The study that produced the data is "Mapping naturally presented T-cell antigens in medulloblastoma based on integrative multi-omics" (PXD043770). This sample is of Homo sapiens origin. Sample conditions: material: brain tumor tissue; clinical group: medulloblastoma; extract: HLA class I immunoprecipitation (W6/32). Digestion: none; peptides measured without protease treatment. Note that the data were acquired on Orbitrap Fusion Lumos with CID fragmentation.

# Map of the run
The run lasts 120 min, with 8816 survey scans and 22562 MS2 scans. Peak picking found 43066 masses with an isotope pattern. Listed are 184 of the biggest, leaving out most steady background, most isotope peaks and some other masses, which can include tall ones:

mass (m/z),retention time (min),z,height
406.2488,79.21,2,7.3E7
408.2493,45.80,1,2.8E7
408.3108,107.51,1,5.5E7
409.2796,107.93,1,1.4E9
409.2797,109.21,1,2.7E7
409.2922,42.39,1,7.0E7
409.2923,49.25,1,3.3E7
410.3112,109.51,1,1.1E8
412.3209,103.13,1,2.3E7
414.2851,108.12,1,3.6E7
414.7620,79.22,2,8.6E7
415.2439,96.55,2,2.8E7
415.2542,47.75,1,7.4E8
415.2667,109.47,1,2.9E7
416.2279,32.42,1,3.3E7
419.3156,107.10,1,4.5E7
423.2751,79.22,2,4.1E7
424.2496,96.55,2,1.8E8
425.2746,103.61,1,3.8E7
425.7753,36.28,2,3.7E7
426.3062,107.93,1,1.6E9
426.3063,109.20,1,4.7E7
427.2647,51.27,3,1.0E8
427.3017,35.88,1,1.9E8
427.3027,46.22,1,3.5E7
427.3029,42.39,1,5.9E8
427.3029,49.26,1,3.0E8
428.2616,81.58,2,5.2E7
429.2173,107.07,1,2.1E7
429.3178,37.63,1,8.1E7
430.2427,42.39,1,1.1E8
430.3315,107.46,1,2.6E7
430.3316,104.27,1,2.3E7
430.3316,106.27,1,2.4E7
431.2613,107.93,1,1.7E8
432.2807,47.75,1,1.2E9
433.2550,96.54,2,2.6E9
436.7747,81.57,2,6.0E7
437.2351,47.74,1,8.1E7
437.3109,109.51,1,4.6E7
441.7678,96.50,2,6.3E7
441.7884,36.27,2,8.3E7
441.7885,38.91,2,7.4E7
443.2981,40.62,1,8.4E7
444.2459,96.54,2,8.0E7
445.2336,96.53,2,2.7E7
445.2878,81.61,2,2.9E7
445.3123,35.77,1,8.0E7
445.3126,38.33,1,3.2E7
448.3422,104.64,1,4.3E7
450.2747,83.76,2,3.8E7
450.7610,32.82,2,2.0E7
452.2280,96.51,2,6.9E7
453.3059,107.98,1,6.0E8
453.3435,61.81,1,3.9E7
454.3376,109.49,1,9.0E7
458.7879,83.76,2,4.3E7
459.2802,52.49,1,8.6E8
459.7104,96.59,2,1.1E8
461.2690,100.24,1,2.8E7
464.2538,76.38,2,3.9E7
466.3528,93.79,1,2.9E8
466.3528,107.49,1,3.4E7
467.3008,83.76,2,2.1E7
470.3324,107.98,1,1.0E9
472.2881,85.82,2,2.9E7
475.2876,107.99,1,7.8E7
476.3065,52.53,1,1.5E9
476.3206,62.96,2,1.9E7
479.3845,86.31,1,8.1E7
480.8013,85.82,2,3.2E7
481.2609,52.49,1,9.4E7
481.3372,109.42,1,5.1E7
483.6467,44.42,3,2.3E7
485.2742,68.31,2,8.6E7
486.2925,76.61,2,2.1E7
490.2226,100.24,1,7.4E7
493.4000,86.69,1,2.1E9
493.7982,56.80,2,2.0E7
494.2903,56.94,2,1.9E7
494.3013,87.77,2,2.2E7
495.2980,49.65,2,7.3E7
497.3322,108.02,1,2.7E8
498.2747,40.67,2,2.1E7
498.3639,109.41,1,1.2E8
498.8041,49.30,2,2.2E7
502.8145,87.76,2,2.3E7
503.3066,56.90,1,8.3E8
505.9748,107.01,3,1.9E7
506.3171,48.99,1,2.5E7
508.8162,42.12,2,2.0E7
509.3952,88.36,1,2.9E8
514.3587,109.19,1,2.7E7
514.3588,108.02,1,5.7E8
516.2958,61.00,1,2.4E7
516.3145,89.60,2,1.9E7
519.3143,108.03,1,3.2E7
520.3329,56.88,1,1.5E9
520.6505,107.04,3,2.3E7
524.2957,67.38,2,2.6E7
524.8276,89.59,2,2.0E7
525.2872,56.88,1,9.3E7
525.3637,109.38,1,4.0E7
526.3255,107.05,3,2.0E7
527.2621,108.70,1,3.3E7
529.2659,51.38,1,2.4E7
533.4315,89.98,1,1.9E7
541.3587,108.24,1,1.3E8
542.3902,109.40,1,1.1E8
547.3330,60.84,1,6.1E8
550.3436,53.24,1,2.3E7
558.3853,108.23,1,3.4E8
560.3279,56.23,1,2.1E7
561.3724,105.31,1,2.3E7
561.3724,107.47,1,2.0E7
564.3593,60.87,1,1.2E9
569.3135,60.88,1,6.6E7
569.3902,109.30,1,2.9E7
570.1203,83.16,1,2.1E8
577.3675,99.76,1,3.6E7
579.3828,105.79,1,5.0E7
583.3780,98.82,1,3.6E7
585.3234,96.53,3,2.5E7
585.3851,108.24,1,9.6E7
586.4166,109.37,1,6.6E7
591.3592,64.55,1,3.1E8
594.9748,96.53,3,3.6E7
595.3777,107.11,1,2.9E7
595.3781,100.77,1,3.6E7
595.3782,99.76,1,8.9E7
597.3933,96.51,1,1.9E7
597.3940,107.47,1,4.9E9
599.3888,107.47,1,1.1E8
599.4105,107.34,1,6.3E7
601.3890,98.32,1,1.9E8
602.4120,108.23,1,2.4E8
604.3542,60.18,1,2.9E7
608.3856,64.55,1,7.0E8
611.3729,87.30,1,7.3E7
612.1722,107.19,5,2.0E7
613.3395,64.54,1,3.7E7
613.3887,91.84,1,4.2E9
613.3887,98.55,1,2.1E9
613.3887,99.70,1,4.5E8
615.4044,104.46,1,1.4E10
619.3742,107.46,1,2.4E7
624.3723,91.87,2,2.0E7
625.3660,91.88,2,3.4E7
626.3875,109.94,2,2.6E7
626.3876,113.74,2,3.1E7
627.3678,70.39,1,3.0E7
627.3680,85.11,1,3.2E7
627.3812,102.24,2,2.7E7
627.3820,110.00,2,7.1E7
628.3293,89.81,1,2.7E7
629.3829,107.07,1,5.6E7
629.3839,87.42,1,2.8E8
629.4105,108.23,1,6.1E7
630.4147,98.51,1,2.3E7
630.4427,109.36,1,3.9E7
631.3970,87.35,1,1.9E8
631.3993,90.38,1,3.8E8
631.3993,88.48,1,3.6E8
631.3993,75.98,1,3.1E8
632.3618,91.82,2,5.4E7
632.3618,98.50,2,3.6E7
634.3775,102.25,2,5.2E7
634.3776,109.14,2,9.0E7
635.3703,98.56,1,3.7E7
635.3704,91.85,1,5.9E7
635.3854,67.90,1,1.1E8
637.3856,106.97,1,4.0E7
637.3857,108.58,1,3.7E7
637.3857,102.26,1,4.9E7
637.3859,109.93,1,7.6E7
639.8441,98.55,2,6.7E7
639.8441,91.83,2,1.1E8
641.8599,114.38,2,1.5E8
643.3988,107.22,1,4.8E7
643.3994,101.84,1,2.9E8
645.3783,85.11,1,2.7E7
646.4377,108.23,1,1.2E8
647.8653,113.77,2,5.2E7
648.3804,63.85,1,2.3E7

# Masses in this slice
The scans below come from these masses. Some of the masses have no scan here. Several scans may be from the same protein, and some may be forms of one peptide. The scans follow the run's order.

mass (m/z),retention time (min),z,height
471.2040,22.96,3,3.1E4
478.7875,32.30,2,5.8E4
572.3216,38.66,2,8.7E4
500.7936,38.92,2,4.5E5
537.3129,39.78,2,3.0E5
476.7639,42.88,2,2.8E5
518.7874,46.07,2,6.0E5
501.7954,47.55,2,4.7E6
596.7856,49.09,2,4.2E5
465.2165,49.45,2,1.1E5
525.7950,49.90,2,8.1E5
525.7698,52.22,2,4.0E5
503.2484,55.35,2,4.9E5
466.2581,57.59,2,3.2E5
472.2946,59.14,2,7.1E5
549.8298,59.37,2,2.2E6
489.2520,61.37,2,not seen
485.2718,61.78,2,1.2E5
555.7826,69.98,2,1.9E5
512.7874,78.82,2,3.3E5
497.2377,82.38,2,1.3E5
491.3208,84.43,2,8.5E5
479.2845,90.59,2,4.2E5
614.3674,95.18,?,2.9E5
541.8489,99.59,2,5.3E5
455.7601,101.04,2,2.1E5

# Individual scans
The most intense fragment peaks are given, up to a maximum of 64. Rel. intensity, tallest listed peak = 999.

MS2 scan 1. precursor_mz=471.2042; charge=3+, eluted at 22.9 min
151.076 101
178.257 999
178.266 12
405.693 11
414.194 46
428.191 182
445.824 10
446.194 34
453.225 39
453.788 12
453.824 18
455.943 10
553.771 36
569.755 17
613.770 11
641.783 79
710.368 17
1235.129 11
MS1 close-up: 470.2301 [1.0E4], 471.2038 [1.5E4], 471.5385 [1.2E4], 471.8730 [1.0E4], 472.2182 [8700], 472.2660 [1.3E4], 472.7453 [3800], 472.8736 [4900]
Peaks accounted for: -
Likeliest peptide: unassigned

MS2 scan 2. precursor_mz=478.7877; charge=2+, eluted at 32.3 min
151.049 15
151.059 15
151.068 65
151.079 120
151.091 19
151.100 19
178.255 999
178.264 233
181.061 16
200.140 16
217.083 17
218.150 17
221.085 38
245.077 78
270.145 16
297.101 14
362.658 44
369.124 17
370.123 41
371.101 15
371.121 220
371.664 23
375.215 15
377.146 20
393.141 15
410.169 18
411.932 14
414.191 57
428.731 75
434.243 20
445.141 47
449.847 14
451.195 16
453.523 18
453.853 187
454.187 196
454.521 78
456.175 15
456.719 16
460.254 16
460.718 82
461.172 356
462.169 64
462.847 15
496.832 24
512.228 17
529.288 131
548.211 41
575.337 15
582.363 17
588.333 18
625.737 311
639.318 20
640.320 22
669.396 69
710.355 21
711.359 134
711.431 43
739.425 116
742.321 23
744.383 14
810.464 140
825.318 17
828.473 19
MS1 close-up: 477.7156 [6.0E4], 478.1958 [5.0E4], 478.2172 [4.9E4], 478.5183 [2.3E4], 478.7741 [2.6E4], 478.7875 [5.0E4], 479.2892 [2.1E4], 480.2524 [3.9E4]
Peaks accounted for:
218.150	y2 +AK
582.363	y6
375.215	b3 +RAF
529.288	b5 +PG
739.425	b7 +PL
810.464	b8 +A
200.140	y2-H2O
711.431	a7
Likeliest peptide: RAFPGPLAK
Estimated confidence: possible
Source protein: Protein transport protein Sec16A (SEC16A, O15027), if the peptide is right

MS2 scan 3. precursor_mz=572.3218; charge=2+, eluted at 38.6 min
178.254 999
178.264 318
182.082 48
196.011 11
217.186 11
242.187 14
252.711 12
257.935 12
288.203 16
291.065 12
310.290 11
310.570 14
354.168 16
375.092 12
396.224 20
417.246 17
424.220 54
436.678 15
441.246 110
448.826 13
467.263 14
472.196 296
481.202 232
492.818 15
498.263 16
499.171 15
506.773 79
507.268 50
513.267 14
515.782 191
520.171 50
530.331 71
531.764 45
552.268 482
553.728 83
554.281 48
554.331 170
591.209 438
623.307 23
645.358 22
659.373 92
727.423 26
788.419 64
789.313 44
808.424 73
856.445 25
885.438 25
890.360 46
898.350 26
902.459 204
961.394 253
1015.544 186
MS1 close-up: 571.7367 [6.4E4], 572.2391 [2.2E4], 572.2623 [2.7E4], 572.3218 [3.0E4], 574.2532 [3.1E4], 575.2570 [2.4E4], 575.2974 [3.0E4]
Peaks accounted for:
288.203	y2 +RL
417.246	y3 +E
530.331	y4 +I
659.373	y5 +E
788.419	y6 +E
902.459	y7 +N
1015.544	y8 +L
242.187	b2 +KL
856.445	b7
506.773	b8^2 +R
885.438	y7-NH3
467.263	b4-H2O
498.263	b8-NH3^2
Likeliest peptide: KLNEEIERL
Estimated confidence: confident
Source protein: Serine/threonine-protein kinase MRCK beta (CDC42BPB, Q9Y5S2)
Probably mixed in: NEM(+15.99)EAPTTAY/2 at m/z 571.74, with y1 182.082, y3 354.168, b4 520.171, y5 552.268, b5 591.209, y6 623.307, b7 789.313, b8 890.360, b9 961.394

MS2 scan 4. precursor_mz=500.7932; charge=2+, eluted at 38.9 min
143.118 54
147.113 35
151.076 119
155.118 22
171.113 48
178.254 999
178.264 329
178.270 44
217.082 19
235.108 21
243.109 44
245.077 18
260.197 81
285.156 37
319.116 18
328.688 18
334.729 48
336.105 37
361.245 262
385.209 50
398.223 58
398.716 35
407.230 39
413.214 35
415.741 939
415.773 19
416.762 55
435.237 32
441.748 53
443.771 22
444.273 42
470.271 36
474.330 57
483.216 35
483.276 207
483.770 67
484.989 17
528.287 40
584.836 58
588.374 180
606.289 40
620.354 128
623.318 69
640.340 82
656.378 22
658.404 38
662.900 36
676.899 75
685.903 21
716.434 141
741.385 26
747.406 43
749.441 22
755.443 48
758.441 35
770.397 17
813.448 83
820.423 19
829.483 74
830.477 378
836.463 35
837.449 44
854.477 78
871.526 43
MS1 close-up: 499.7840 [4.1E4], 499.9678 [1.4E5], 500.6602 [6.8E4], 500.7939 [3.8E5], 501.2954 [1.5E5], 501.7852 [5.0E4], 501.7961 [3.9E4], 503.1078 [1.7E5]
Peaks accounted for:
147.113	y1 +K
260.197	y2 +L
361.245	y3 +T
474.330	y4 +L
588.374	y5 +N
716.434	y6 +Q
830.477	y7 +N
415.741	y7^2
171.113	b2 +GL
285.156	b3 +N
413.214	b4 +Q
640.340	b6 +NL
741.385	b7 +T
854.477	b8 +L
813.448	y7-NH3
407.230	y7-NH3^2
623.318	b6-NH3
836.463	b8-H2O
837.449	b8-NH3
143.118	a2
243.109	NQ internal
Likeliest peptide: GLNQNLTLK
Estimated confidence: confident
Source protein: Nesprin-1 (SYNE1, Q8NF91)

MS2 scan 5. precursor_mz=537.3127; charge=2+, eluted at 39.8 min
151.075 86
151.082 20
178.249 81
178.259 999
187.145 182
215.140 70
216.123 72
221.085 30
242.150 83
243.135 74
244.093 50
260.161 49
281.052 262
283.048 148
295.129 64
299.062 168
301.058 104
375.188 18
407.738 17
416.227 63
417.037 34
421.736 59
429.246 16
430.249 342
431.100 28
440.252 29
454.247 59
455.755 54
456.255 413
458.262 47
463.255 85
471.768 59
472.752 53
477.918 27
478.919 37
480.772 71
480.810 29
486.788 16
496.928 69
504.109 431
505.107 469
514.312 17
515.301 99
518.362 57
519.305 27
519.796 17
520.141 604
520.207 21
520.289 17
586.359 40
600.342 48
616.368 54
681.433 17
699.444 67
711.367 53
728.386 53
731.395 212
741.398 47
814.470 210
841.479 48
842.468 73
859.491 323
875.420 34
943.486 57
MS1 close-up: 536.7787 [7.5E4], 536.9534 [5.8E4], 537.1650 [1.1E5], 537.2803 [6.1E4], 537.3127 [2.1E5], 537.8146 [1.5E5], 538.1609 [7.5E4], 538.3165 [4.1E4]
Peaks accounted for:
260.161	y2 +QL
375.188	y3 +D
616.368	y5 +KI
731.395	y6 +D
859.491	y7 +K
430.249	y7^2
486.788	y8^2 +L
215.140	b2 +TL
458.262	b4 +KD
586.359	b5 +K
699.444	b6 +I
814.470	b7 +D
407.738	b7^2
471.768	b8^2 +Q
242.150	y2-H2O
243.135	y2-NH3
841.479	y7-H2O
842.468	y7-NH3
421.736	y7-NH3^2
440.252	b4-H2O
681.433	b6-H2O
463.255	b8-NH3^2
187.145	a2
Likeliest peptide: TLKDKIDQL
Estimated confidence: confident
Source protein: Nesprin-1 (SYNE1, Q8NF91)

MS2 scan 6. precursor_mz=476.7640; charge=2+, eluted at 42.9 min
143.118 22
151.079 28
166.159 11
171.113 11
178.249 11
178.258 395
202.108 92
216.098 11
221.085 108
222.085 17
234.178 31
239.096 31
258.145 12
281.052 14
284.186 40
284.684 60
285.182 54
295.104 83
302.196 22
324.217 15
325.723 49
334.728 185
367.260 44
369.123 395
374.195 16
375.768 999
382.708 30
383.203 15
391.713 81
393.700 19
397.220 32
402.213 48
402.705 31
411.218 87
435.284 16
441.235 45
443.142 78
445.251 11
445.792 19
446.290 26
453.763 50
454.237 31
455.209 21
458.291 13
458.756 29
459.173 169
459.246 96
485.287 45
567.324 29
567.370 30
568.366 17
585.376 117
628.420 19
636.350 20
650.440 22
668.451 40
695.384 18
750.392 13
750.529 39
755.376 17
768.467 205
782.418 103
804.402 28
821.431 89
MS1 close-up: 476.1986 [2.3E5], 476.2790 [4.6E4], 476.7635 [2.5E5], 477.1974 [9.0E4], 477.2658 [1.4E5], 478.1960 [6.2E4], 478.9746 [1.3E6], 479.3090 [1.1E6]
Peaks accounted for:
454.237	y4
567.324	y5 +L
695.384	y6 +Q
782.418	y7 +S
391.713	y7^2
171.113	b2 +GL
258.145	b3 +S
636.350	b6 +QLH
750.392	b7 +N
821.431	b8 +A
411.218	b8^2
382.708	y7-H2O^2
383.203	y7-NH3^2
804.402	b8-NH3
402.213	b8-H2O^2
402.705	b8-NH3^2
143.118	a2
Likeliest peptide: GLSQLHNAL
Estimated confidence: probable
Source protein: Exocyst complex component 3 (EXOC3, O60645)

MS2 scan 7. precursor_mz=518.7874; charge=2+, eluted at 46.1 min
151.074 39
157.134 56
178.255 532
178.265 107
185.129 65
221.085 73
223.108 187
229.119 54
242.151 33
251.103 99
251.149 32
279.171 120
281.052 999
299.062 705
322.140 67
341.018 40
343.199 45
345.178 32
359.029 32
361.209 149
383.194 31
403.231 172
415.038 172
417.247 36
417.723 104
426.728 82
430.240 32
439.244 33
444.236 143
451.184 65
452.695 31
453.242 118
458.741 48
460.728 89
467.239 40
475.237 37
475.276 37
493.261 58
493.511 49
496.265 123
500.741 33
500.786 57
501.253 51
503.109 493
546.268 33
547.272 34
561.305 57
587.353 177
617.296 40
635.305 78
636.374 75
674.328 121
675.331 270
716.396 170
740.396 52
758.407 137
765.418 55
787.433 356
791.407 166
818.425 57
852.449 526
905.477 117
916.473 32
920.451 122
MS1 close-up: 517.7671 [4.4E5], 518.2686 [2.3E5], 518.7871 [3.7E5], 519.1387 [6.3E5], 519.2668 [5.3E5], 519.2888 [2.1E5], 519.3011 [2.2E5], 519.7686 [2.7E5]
Peaks accounted for:
279.171	y2 +FL
636.374	y5 +KTQ
765.418	y6 +E
852.449	y7 +S
426.728	y7^2
185.129	b2 +AL
758.407	b7
905.477	b8 +F
453.242	b8^2
417.723	y7-H2O^2
383.194	b4-H2O
740.396	b7-H2O
444.236	b8-H2O^2
157.134	a2
345.178	SEK internal
Likeliest peptide: ALSEKTQFL
Estimated confidence: confident
Source protein: Nesprin-1 (SYNE1, Q8NF91)
Probably mixed in: SYAEALREV/2 at m/z 519.27, with b2 251.103, b3 322.140, y3 403.231, b4 451.184, y5 587.353, b6 635.305, y6 716.396, y7 787.433, b7 791.407, b8 920.451

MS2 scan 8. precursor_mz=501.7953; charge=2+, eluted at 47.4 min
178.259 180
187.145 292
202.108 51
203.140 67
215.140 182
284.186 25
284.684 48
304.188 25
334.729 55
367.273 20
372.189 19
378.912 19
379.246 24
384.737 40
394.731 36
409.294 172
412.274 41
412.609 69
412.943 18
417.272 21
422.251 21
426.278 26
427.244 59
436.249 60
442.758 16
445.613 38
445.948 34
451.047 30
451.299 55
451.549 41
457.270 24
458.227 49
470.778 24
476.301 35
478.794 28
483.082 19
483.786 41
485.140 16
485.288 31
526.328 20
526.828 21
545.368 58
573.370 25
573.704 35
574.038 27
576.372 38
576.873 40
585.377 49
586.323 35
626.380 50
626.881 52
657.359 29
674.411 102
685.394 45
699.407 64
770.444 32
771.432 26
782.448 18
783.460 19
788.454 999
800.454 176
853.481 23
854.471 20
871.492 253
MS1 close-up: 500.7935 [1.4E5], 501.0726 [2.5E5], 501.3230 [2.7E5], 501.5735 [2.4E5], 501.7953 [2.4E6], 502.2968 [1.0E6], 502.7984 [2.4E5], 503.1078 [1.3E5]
Peaks accounted for:
203.140	y2 +AL
304.188	y3 +T
417.272	y4 +L
545.368	y5 +K
674.411	y6 +E
788.454	y7 +N
394.731	y7^2
215.140	b2 +TL
458.227	b4 +NE
586.323	b5 +K
699.407	b6 +L
800.454	b7 +T
871.492	b8 +A
436.249	b8^2
770.444	y7-H2O
771.432	y7-NH3
442.758	y8-NH3^2
782.448	b7-H2O
853.481	b8-H2O
854.471	b8-NH3
427.244	b8-H2O^2
187.145	a2
372.189	NEK internal
Likeliest peptide: TLNEKLTAL
Estimated confidence: confident
Source protein: Protein BRICK1 (BRK1, Q8WUW1)

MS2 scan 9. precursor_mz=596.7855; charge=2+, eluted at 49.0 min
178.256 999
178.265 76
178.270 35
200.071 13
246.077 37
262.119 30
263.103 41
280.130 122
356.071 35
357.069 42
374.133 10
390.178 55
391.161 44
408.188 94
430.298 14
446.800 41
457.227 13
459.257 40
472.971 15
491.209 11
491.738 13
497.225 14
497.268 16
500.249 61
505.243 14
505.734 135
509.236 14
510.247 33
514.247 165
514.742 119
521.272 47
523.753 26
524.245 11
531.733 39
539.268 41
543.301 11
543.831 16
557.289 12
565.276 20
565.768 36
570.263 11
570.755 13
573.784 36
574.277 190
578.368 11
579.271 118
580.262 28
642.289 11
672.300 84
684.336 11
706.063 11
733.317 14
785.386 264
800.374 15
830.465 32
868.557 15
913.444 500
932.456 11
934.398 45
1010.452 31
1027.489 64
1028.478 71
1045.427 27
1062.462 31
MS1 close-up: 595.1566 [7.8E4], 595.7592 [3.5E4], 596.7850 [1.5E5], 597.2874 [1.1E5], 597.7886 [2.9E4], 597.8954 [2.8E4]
Peaks accounted for:
280.130	y2 +NF
408.188	y3 +Q
521.272	y4 +I
684.336	y5 +Y
509.236	b4
672.300	b5 +Y
785.386	b6 +I
913.444	b7 +Q
457.227	b7^2
1027.489	b8 +N
514.247	b8^2
262.119	y2-H2O
263.103	y2-NH3
390.178	y3-H2O
391.161	y3-NH3
1062.462	y8-NH3
531.733	y8-NH3^2
1010.452	b8-NH3
505.243	b8-H2O^2
505.734	b8-NH3^2
Likeliest peptide: LEHEYIQNF
Estimated confidence: confident
Source protein: Microtubule-associated protein RP/EB family member 1 (MAPRE1, Q15691)

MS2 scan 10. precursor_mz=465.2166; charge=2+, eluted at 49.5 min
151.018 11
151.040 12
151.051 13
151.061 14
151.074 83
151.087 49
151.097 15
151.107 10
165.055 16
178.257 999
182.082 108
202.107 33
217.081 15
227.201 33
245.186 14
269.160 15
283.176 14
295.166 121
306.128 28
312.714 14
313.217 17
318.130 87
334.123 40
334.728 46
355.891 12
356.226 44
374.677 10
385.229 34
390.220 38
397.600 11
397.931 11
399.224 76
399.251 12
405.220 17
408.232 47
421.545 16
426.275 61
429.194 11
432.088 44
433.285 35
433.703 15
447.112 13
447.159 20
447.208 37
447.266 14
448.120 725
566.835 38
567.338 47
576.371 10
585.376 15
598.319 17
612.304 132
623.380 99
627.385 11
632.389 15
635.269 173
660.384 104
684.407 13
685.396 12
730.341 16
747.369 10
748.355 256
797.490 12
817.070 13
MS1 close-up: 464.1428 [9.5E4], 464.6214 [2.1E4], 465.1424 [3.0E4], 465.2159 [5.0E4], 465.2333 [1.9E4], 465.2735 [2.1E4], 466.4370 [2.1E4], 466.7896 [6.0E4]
Peaks accounted for:
182.082	y1 +Y
295.166	y2 +I
612.304	y5 +PGY
217.081	b2 +SE
318.130	b3 +T
635.269	b6 +PGY
748.355	b7 +I
730.341	b7-H2O
Likeliest peptide: SETPGYIY
Estimated confidence: probable
Source protein: Sorbin and SH3 domain-containing protein 1 (SORBS1, Q9BX66)

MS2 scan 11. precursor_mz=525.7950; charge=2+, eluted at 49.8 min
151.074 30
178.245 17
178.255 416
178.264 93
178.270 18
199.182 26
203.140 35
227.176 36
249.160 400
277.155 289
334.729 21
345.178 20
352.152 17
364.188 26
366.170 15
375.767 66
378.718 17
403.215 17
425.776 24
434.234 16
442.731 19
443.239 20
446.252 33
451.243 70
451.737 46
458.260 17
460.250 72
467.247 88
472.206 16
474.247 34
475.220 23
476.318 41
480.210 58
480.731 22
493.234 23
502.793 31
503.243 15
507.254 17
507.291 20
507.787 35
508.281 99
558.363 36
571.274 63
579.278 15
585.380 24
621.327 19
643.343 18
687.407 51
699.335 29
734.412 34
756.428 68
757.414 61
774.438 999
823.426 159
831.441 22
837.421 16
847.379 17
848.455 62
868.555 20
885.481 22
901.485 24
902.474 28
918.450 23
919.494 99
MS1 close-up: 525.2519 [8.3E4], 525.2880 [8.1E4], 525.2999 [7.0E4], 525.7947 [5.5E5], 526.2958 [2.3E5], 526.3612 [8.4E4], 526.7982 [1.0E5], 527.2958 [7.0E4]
Peaks accounted for:
203.140	y2 +AL
558.363	y5 +KLN
687.407	y6 +E
774.438	y7 +S
277.155	b2 +YL
364.188	b3 +S
493.234	b4 +E
621.327	b5 +K
734.412	b6 +L
848.455	b7 +N
919.494	b8 +A
460.250	b8^2
756.428	y7-H2O
757.414	y7-NH3
378.718	y7-H2O^2
475.220	b4-H2O
901.485	b8-H2O
902.474	b8-NH3
451.243	b8-H2O^2
451.737	b8-NH3^2
249.160	a2
345.178	SEK internal
458.260	LSEK internal
Likeliest peptide: YLSEKLNAL
Estimated confidence: confident
Source protein: Nesprin-1 (SYNE1, Q8NF91)

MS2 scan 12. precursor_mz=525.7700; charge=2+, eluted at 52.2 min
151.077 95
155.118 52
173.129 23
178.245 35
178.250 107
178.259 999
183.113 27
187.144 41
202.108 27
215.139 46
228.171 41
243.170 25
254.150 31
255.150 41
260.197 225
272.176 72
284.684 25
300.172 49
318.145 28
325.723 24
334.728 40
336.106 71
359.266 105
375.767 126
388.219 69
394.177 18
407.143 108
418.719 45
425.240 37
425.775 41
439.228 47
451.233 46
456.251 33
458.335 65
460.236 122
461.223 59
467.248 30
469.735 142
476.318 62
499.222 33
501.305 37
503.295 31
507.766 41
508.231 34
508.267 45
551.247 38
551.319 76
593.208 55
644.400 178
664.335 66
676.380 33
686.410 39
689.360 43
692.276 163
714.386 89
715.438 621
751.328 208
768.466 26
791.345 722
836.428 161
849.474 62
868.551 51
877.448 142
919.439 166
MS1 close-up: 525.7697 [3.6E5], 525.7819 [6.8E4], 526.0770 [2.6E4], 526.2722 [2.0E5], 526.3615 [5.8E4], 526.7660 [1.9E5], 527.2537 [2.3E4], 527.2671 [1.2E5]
Peaks accounted for:
260.197	y2 +KL
359.266	y3 +V
458.335	y4 +V
593.208	b5
692.276	b6 +V
791.345	b7 +V
919.439	b8 +K
243.170	y2-NH3
460.236	y8-NH3^2
Likeliest peptide: NMMTDVVKL
Estimated confidence: probable
Source protein: Protein diaphanous homolog 3 (DIAPH3, Q9NSV4)

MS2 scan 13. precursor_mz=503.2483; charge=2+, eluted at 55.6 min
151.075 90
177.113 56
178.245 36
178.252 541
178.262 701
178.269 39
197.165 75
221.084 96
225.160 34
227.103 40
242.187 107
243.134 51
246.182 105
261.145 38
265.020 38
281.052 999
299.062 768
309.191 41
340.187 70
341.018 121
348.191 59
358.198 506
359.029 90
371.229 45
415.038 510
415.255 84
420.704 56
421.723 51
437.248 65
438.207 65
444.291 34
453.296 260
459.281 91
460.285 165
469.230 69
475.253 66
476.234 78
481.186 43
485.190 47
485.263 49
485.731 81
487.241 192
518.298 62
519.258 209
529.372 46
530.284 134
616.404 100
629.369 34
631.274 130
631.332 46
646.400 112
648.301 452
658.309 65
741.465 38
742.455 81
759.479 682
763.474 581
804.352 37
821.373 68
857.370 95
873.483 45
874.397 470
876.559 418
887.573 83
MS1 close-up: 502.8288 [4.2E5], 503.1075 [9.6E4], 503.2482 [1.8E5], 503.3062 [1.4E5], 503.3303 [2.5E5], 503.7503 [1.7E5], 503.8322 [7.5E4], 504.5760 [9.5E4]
Peaks accounted for:
261.145	y2 +EI
358.198	y3 +P
487.241	y4 +E
658.309	y6 +GN
821.373	y7 +Y
348.191	b3 +AIY
519.258	b5 +GN
648.301	b6 +E
874.397	b8 +PE
243.134	y2-H2O
340.187	y3-H2O
469.230	y4-H2O
631.274	b6-NH3
857.370	b8-NH3
Likeliest peptide: AIYGNEPEI
Estimated confidence: confident
Source protein: Aldo-keto reductase family 1 member A1 (AKR1A1, P14550)

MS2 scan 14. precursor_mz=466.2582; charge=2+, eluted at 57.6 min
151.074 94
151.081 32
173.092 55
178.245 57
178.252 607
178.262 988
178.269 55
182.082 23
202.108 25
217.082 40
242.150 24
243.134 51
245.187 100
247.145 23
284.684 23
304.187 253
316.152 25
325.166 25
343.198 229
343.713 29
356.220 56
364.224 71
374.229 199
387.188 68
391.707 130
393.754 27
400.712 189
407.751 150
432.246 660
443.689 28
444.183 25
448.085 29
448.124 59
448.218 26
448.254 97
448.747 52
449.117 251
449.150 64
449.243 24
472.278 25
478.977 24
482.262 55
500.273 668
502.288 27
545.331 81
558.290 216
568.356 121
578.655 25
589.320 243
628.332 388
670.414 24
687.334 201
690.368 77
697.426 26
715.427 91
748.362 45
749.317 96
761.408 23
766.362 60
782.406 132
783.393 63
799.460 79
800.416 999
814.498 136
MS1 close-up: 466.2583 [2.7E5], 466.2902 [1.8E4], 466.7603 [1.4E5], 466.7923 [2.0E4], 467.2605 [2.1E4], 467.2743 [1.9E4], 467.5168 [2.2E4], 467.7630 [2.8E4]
Peaks accounted for:
245.187	y2 +LL
374.229	y3 +E
502.288	y4 +Q
589.320	y5 +S
690.368	y6 +T
761.408	y7 +A
242.150	b3 +GLA
343.198	b4 +T
558.290	b6 +SQ
687.334	b7 +E
800.416	b8 +L
356.220	y3-H2O
782.406	b8-H2O
783.393	b8-NH3
Likeliest peptide: GLATSQELL
Estimated confidence: confident
Source protein: Telomerase protein component 1 (TEP1, Q99973)
Probably mixed in: SEVALQTAL/2 at m/z 466.26, with b2 217.082, y3 304.187, b3 316.152, b4 387.188, y4 432.246, b5 500.273, y5 545.331, b6 628.332

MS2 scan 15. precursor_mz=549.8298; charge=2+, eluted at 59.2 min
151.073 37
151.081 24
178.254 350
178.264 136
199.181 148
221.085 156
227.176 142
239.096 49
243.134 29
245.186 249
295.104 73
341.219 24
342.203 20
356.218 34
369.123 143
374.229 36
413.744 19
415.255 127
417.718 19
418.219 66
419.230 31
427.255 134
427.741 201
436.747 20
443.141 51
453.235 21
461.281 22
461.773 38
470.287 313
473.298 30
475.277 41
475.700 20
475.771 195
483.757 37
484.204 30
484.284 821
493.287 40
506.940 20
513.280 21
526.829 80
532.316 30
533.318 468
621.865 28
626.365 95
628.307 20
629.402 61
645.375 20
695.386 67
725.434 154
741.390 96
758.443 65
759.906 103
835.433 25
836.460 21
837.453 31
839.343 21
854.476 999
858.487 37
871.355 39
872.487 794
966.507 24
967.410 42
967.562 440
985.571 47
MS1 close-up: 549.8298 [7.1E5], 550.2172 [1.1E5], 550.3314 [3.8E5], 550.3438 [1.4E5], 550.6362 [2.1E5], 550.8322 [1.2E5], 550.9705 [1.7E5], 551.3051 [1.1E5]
Peaks accounted for:
245.186	y2 +LL
374.229	y3 +E
473.298	y4 +V
629.402	y5 +R
758.443	y6 +E
872.487	y7 +N
436.747	y7^2
985.571	y8 +L
493.287	y8^2
227.176	b2 +IL
341.219	b3 +N
626.365	b5 +ER
725.434	b6 +V
854.476	b7 +E
427.741	b7^2
967.562	b8 +L
484.284	b8^2
356.218	y3-H2O
453.235	b4-NH3
836.460	b7-H2O
837.453	b7-NH3
419.230	b7-NH3^2
475.277	b8-H2O^2
475.771	b8-NH3^2
199.181	a2
243.134	EL internal
342.203	VEL internal
513.280	LNER internal
Likeliest peptide: ILNERVELL
Estimated confidence: confident
Source protein: Nesprin-1 (SYNE1, Q8NF91)

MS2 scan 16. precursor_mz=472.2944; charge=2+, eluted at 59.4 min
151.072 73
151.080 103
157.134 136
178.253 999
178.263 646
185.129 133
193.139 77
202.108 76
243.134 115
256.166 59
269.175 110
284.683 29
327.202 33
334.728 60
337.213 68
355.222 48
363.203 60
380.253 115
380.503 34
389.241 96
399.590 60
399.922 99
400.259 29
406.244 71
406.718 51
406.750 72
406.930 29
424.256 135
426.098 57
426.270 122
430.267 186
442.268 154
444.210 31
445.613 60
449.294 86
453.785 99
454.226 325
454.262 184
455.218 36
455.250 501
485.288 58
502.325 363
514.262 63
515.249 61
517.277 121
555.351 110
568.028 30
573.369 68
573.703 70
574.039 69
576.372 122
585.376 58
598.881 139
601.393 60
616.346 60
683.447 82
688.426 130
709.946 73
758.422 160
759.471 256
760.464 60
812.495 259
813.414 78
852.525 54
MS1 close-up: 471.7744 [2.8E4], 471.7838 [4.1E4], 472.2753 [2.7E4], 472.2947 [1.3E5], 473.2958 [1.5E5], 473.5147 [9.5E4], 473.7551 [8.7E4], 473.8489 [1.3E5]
Peaks accounted for:
389.241	y3 +KEL
502.325	y4 +I
601.393	y5 +V
688.426	y6 +S
759.471	y7 +A
185.129	b2 +AL
256.166	b3 +A
442.268	b5 +SV
555.351	b6 +I
683.447	b7 +K
812.495	b8 +E
406.750	b8^2
243.134	y2-H2O
424.256	b5-H2O
157.134	a2
Likeliest peptide: ALASVIKEL
Estimated confidence: confident
Source protein: Intraflagellar transport protein 81 homolog (IFT81, Q8WYA0)

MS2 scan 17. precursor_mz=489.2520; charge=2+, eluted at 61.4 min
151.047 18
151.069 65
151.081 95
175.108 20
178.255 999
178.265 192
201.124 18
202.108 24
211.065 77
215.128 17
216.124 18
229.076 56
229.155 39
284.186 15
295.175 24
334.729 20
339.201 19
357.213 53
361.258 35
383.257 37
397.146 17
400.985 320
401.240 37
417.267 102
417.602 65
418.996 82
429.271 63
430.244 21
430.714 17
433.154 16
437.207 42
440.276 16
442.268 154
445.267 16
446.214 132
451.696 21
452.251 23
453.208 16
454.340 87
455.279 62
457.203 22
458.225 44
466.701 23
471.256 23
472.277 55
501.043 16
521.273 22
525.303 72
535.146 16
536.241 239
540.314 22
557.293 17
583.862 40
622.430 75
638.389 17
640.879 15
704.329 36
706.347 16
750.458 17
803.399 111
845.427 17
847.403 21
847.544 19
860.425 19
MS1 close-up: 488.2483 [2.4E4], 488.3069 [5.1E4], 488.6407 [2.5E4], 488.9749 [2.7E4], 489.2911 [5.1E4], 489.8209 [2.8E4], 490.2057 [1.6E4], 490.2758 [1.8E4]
Peaks accounted for:
175.108	y2 +GV
536.241	y5 +DM(+15.99)V
706.347	y7 +GL
442.268	b5
557.293	b6 +D
704.329	b7 +M(+15.99)
803.399	b8 +V
860.425	b9 +G
357.213	y4-CH4SO
Likeliest peptide: ALSGLDM(+15.99)VGV
Estimated confidence: probable
Source protein: Probable ATP-dependent RNA helicase DDX5 (DDX5, P17844)

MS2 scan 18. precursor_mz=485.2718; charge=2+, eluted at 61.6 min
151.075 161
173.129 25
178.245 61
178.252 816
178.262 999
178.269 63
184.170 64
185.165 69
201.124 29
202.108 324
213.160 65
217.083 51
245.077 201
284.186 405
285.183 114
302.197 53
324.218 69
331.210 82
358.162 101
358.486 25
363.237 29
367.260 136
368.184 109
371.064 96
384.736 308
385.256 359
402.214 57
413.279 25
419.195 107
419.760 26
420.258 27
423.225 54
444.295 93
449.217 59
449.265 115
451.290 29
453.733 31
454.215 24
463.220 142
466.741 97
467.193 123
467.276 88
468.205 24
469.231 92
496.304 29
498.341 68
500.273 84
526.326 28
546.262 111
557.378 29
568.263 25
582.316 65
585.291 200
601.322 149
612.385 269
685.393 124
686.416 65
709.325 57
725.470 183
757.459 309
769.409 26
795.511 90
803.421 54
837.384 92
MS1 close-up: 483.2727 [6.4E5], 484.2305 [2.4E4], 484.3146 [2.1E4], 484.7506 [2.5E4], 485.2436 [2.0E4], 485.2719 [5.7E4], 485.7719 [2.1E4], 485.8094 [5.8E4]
Peaks accounted for:
385.256	y3 +PRL
498.341	y4 +I
612.385	y5 +N
725.470	y6 +I
363.237	y6^2
245.077	b2 +DE
358.162	b3 +I
585.291	b5 +NI
568.263	b5-NH3
217.083	a2
Likeliest peptide: DEINIPRL
Estimated confidence: likely
Source protein: Fanconi anemia group D2 protein (FANCD2, Q9BXW9), if the peptide is right

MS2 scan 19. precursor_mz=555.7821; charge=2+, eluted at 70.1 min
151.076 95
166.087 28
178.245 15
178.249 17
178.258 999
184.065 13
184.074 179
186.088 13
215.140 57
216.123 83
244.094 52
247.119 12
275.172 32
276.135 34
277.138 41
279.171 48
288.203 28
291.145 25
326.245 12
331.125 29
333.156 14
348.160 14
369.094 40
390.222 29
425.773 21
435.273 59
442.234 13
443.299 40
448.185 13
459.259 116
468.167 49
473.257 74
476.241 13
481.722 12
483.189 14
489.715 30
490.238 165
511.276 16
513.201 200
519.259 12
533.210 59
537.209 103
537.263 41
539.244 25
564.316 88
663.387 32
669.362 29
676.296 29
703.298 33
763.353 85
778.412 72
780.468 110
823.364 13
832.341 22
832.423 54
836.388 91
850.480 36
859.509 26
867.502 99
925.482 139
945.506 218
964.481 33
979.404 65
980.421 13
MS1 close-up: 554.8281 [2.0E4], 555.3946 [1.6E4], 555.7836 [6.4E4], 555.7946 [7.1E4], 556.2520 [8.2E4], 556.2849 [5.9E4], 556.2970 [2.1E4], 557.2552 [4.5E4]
Peaks accounted for:
288.203	y2 +RL
435.273	y3 +F
564.316	y4 +E
663.387	y5 +V
778.412	y6 +D
925.482	y7 +F
186.088	b2 +GQ
333.156	b3 +F
448.185	b4 +D
676.296	b6 +VE
823.364	b7 +F
490.238	b8^2 +R
481.722	b8-NH3^2
Likeliest peptide: GQFDVEFRL
Estimated confidence: confident
Source protein: BBSome complex member BBS1 (BBS1, Q8NFJ9)
Probably mixed in: NESPLKYLF/2 at m/z 555.80, with y1 166.087, b2 244.094, y2 279.171, b3 331.125, y3 442.234, b6 669.362, y6 780.468, b7 832.423, y7 867.502, b8 945.506

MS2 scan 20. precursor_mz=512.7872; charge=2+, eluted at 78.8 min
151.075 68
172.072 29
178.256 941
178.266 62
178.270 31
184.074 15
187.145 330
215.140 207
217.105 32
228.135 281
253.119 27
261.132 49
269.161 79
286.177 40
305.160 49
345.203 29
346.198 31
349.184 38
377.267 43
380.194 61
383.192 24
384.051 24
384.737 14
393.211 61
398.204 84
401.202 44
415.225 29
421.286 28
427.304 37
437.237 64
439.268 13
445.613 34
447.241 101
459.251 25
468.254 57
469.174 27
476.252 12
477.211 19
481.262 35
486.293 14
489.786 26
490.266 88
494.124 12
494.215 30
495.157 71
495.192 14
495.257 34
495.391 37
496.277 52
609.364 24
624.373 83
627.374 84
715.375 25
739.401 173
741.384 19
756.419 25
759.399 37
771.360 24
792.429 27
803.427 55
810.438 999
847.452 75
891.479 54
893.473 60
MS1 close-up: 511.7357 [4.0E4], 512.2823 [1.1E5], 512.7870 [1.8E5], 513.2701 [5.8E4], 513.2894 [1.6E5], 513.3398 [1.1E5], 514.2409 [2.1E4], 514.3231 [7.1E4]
Peaks accounted for:
269.161	y2 +HI
398.204	y3 +E
624.373	y5 +LI
739.401	y6 +D
810.438	y7 +A
215.140	b2 +TL
286.177	b3 +A
401.202	b4 +D
627.374	b6 +LI
756.419	b7 +E
893.473	b8 +H
447.241	b8^2
380.194	y3-H2O
792.429	y7-H2O
383.192	b4-H2O
496.277	b5-H2O
609.364	b6-H2O
187.145	a2
Likeliest peptide: TLADLIEHI
Estimated confidence: confident
Source protein: Juxtaposed with another zinc finger protein 1 (JAZF1, Q86VZ6)

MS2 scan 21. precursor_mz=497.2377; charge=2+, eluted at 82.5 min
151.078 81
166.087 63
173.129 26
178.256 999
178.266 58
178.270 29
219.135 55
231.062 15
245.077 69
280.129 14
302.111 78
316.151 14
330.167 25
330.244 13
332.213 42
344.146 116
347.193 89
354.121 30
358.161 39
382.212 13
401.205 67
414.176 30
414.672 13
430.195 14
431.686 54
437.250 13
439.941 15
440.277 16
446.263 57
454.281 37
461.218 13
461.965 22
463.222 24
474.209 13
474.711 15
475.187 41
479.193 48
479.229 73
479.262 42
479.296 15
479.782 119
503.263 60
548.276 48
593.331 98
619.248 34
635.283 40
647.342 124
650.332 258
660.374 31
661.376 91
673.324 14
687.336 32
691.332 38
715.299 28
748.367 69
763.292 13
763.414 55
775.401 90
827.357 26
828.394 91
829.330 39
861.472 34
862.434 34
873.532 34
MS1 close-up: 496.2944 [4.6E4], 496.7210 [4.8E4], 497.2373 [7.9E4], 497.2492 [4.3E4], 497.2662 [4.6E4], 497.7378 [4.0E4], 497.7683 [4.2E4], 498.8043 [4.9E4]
Peaks accounted for:
166.087	y1 +F
503.263	y4 +SHI
650.332	y5 +F
763.414	y6 +I
382.212	y6^2
231.062	b2 +DD
344.146	b3 +I
358.161	b6^2 +FSH
828.394	b7 +I
316.151	a3
Likeliest peptide: DDIFSHIF
Estimated confidence: confident
Source protein: DnaJ homolog subfamily A member 2 (DNAJA2, O60884)
Probably mixed in: SLAEFVQSL/2 at m/z 497.27, with y2 219.135, y3 347.193, b4 401.205, y4 446.263, b5 548.276, y5 593.331, b6 647.342, b7 775.401, b8 862.434

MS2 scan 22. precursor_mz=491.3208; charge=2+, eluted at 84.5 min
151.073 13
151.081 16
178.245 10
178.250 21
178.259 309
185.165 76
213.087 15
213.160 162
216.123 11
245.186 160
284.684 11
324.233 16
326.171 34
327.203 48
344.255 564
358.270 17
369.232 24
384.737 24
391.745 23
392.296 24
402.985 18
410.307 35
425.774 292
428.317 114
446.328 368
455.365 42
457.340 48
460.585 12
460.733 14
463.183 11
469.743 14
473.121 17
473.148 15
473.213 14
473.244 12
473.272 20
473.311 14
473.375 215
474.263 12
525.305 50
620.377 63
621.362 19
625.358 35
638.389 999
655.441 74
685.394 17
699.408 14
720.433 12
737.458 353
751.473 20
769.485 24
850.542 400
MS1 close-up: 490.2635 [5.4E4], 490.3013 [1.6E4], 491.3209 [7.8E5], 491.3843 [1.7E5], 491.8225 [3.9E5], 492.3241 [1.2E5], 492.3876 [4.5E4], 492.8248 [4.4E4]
Peaks accounted for:
245.186	y2 +LL
344.255	y3 +V
457.340	y4 +I
655.441	y6 +PT
769.485	y7 +N
213.160	b2 +IV
327.203	b3 +N
525.305	b5 +PT
638.389	b6 +I
737.458	b7 +V
850.542	b8 +L
751.473	y7-H2O
620.377	b6-H2O
621.362	b6-NH3
720.433	b7-NH3
185.165	a2
Likeliest peptide: IVNPTIVLL
Estimated confidence: confident
Source protein: Sorbin and SH3 domain-containing protein 1 (SORBS1, Q9BX66)

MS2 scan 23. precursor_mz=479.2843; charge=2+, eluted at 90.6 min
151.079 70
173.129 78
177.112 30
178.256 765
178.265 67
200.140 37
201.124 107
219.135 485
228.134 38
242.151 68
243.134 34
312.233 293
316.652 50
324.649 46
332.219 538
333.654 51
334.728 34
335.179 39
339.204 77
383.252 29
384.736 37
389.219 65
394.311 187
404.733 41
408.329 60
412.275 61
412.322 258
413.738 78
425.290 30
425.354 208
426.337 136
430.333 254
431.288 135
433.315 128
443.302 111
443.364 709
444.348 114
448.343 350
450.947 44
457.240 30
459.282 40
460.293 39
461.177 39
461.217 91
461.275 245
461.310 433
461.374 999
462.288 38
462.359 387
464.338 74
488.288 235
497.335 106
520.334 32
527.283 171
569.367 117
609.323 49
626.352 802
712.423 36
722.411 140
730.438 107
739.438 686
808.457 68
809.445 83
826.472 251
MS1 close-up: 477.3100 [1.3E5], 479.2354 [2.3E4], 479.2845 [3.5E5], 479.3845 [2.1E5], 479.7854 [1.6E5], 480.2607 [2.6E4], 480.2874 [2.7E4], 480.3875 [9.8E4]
Peaks accounted for:
219.135	y2 +SI
332.219	y3 +I
431.288	y4 +V
730.438	y7 +ADL
228.134	b2 +NL
527.283	b5 +ADL
626.352	b6 +V
739.438	b7 +I
826.472	b8 +S
201.124	y2-H2O
712.423	y7-H2O
609.323	b6-NH3
722.411	b7-NH3
808.457	b8-H2O
809.445	b8-NH3
200.140	a2
Likeliest peptide: NLADLVISI
Estimated confidence: confident
Source protein: Terminal uridylyltransferase 7 (TUT7, Q5VYS8)

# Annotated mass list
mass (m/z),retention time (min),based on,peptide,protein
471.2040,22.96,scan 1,unlabelled,-
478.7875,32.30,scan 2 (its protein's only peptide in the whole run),RAFPGPLAK (uncertain),"SEC16A, if the peptide is right (rests on one peptide)"
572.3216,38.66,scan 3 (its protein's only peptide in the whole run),KLNEEIERL,CDC42BPB (rests on one peptide)
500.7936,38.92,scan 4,GLNQNLTLK,SYNE1
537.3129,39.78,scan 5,TLKDKIDQL,SYNE1
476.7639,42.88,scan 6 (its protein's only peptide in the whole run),GLSQLHNAL,EXOC3 (rests on one peptide)
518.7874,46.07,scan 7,ALSEKTQFL,SYNE1
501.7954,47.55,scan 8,TLNEKLTAL,BRK1
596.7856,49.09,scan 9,LEHEYIQNF,MAPRE1
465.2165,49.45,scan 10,SETPGYIY,SORBS1
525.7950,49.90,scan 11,YLSEKLNAL,SYNE1
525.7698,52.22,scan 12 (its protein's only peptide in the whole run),NMMTDVVKL,DIAPH3 (rests on one peptide)
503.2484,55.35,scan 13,AIYGNEPEI,AKR1A1
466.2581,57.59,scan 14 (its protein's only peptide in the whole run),GLATSQELL,TEP1 (rests on one peptide)
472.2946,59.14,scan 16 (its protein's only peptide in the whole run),ALASVIKEL,IFT81 (rests on one peptide)
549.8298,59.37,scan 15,ILNERVELL,SYNE1
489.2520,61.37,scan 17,ALSGLDM(+15.99)VGV,DDX5
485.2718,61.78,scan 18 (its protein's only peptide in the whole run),DEINIPRL (uncertain),"FANCD2, if the peptide is right (rests on one peptide)"
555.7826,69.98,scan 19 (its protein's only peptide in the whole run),GQFDVEFRL,BBS1 (rests on one peptide)
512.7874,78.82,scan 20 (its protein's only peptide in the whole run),TLADLIEHI,JAZF1 (rests on one peptide)
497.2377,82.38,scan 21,DDIFSHIF,DNAJA2
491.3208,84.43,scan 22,IVNPTIVLL,SORBS1
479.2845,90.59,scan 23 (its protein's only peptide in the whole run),NLADLVISI,TUT7 (rests on one peptide)
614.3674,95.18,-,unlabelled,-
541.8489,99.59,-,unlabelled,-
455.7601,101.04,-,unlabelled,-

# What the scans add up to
- Scans 4, 5, 7, 11 and 15: 5 peptides of Nesprin-1 (SYNE1, Q8NF91). These scans cover residues 3891-3899, 4451-4459, 4640-4648, 6580-6588 and 7749-7757 of its 8797 residues.
- Scans 10 and 22: 2 peptides of Sorbin and SH3 domain-containing protein 1 (SORBS1, Q9BX66). These scans cover residues 306-314 and 647-654 of its 1292 residues.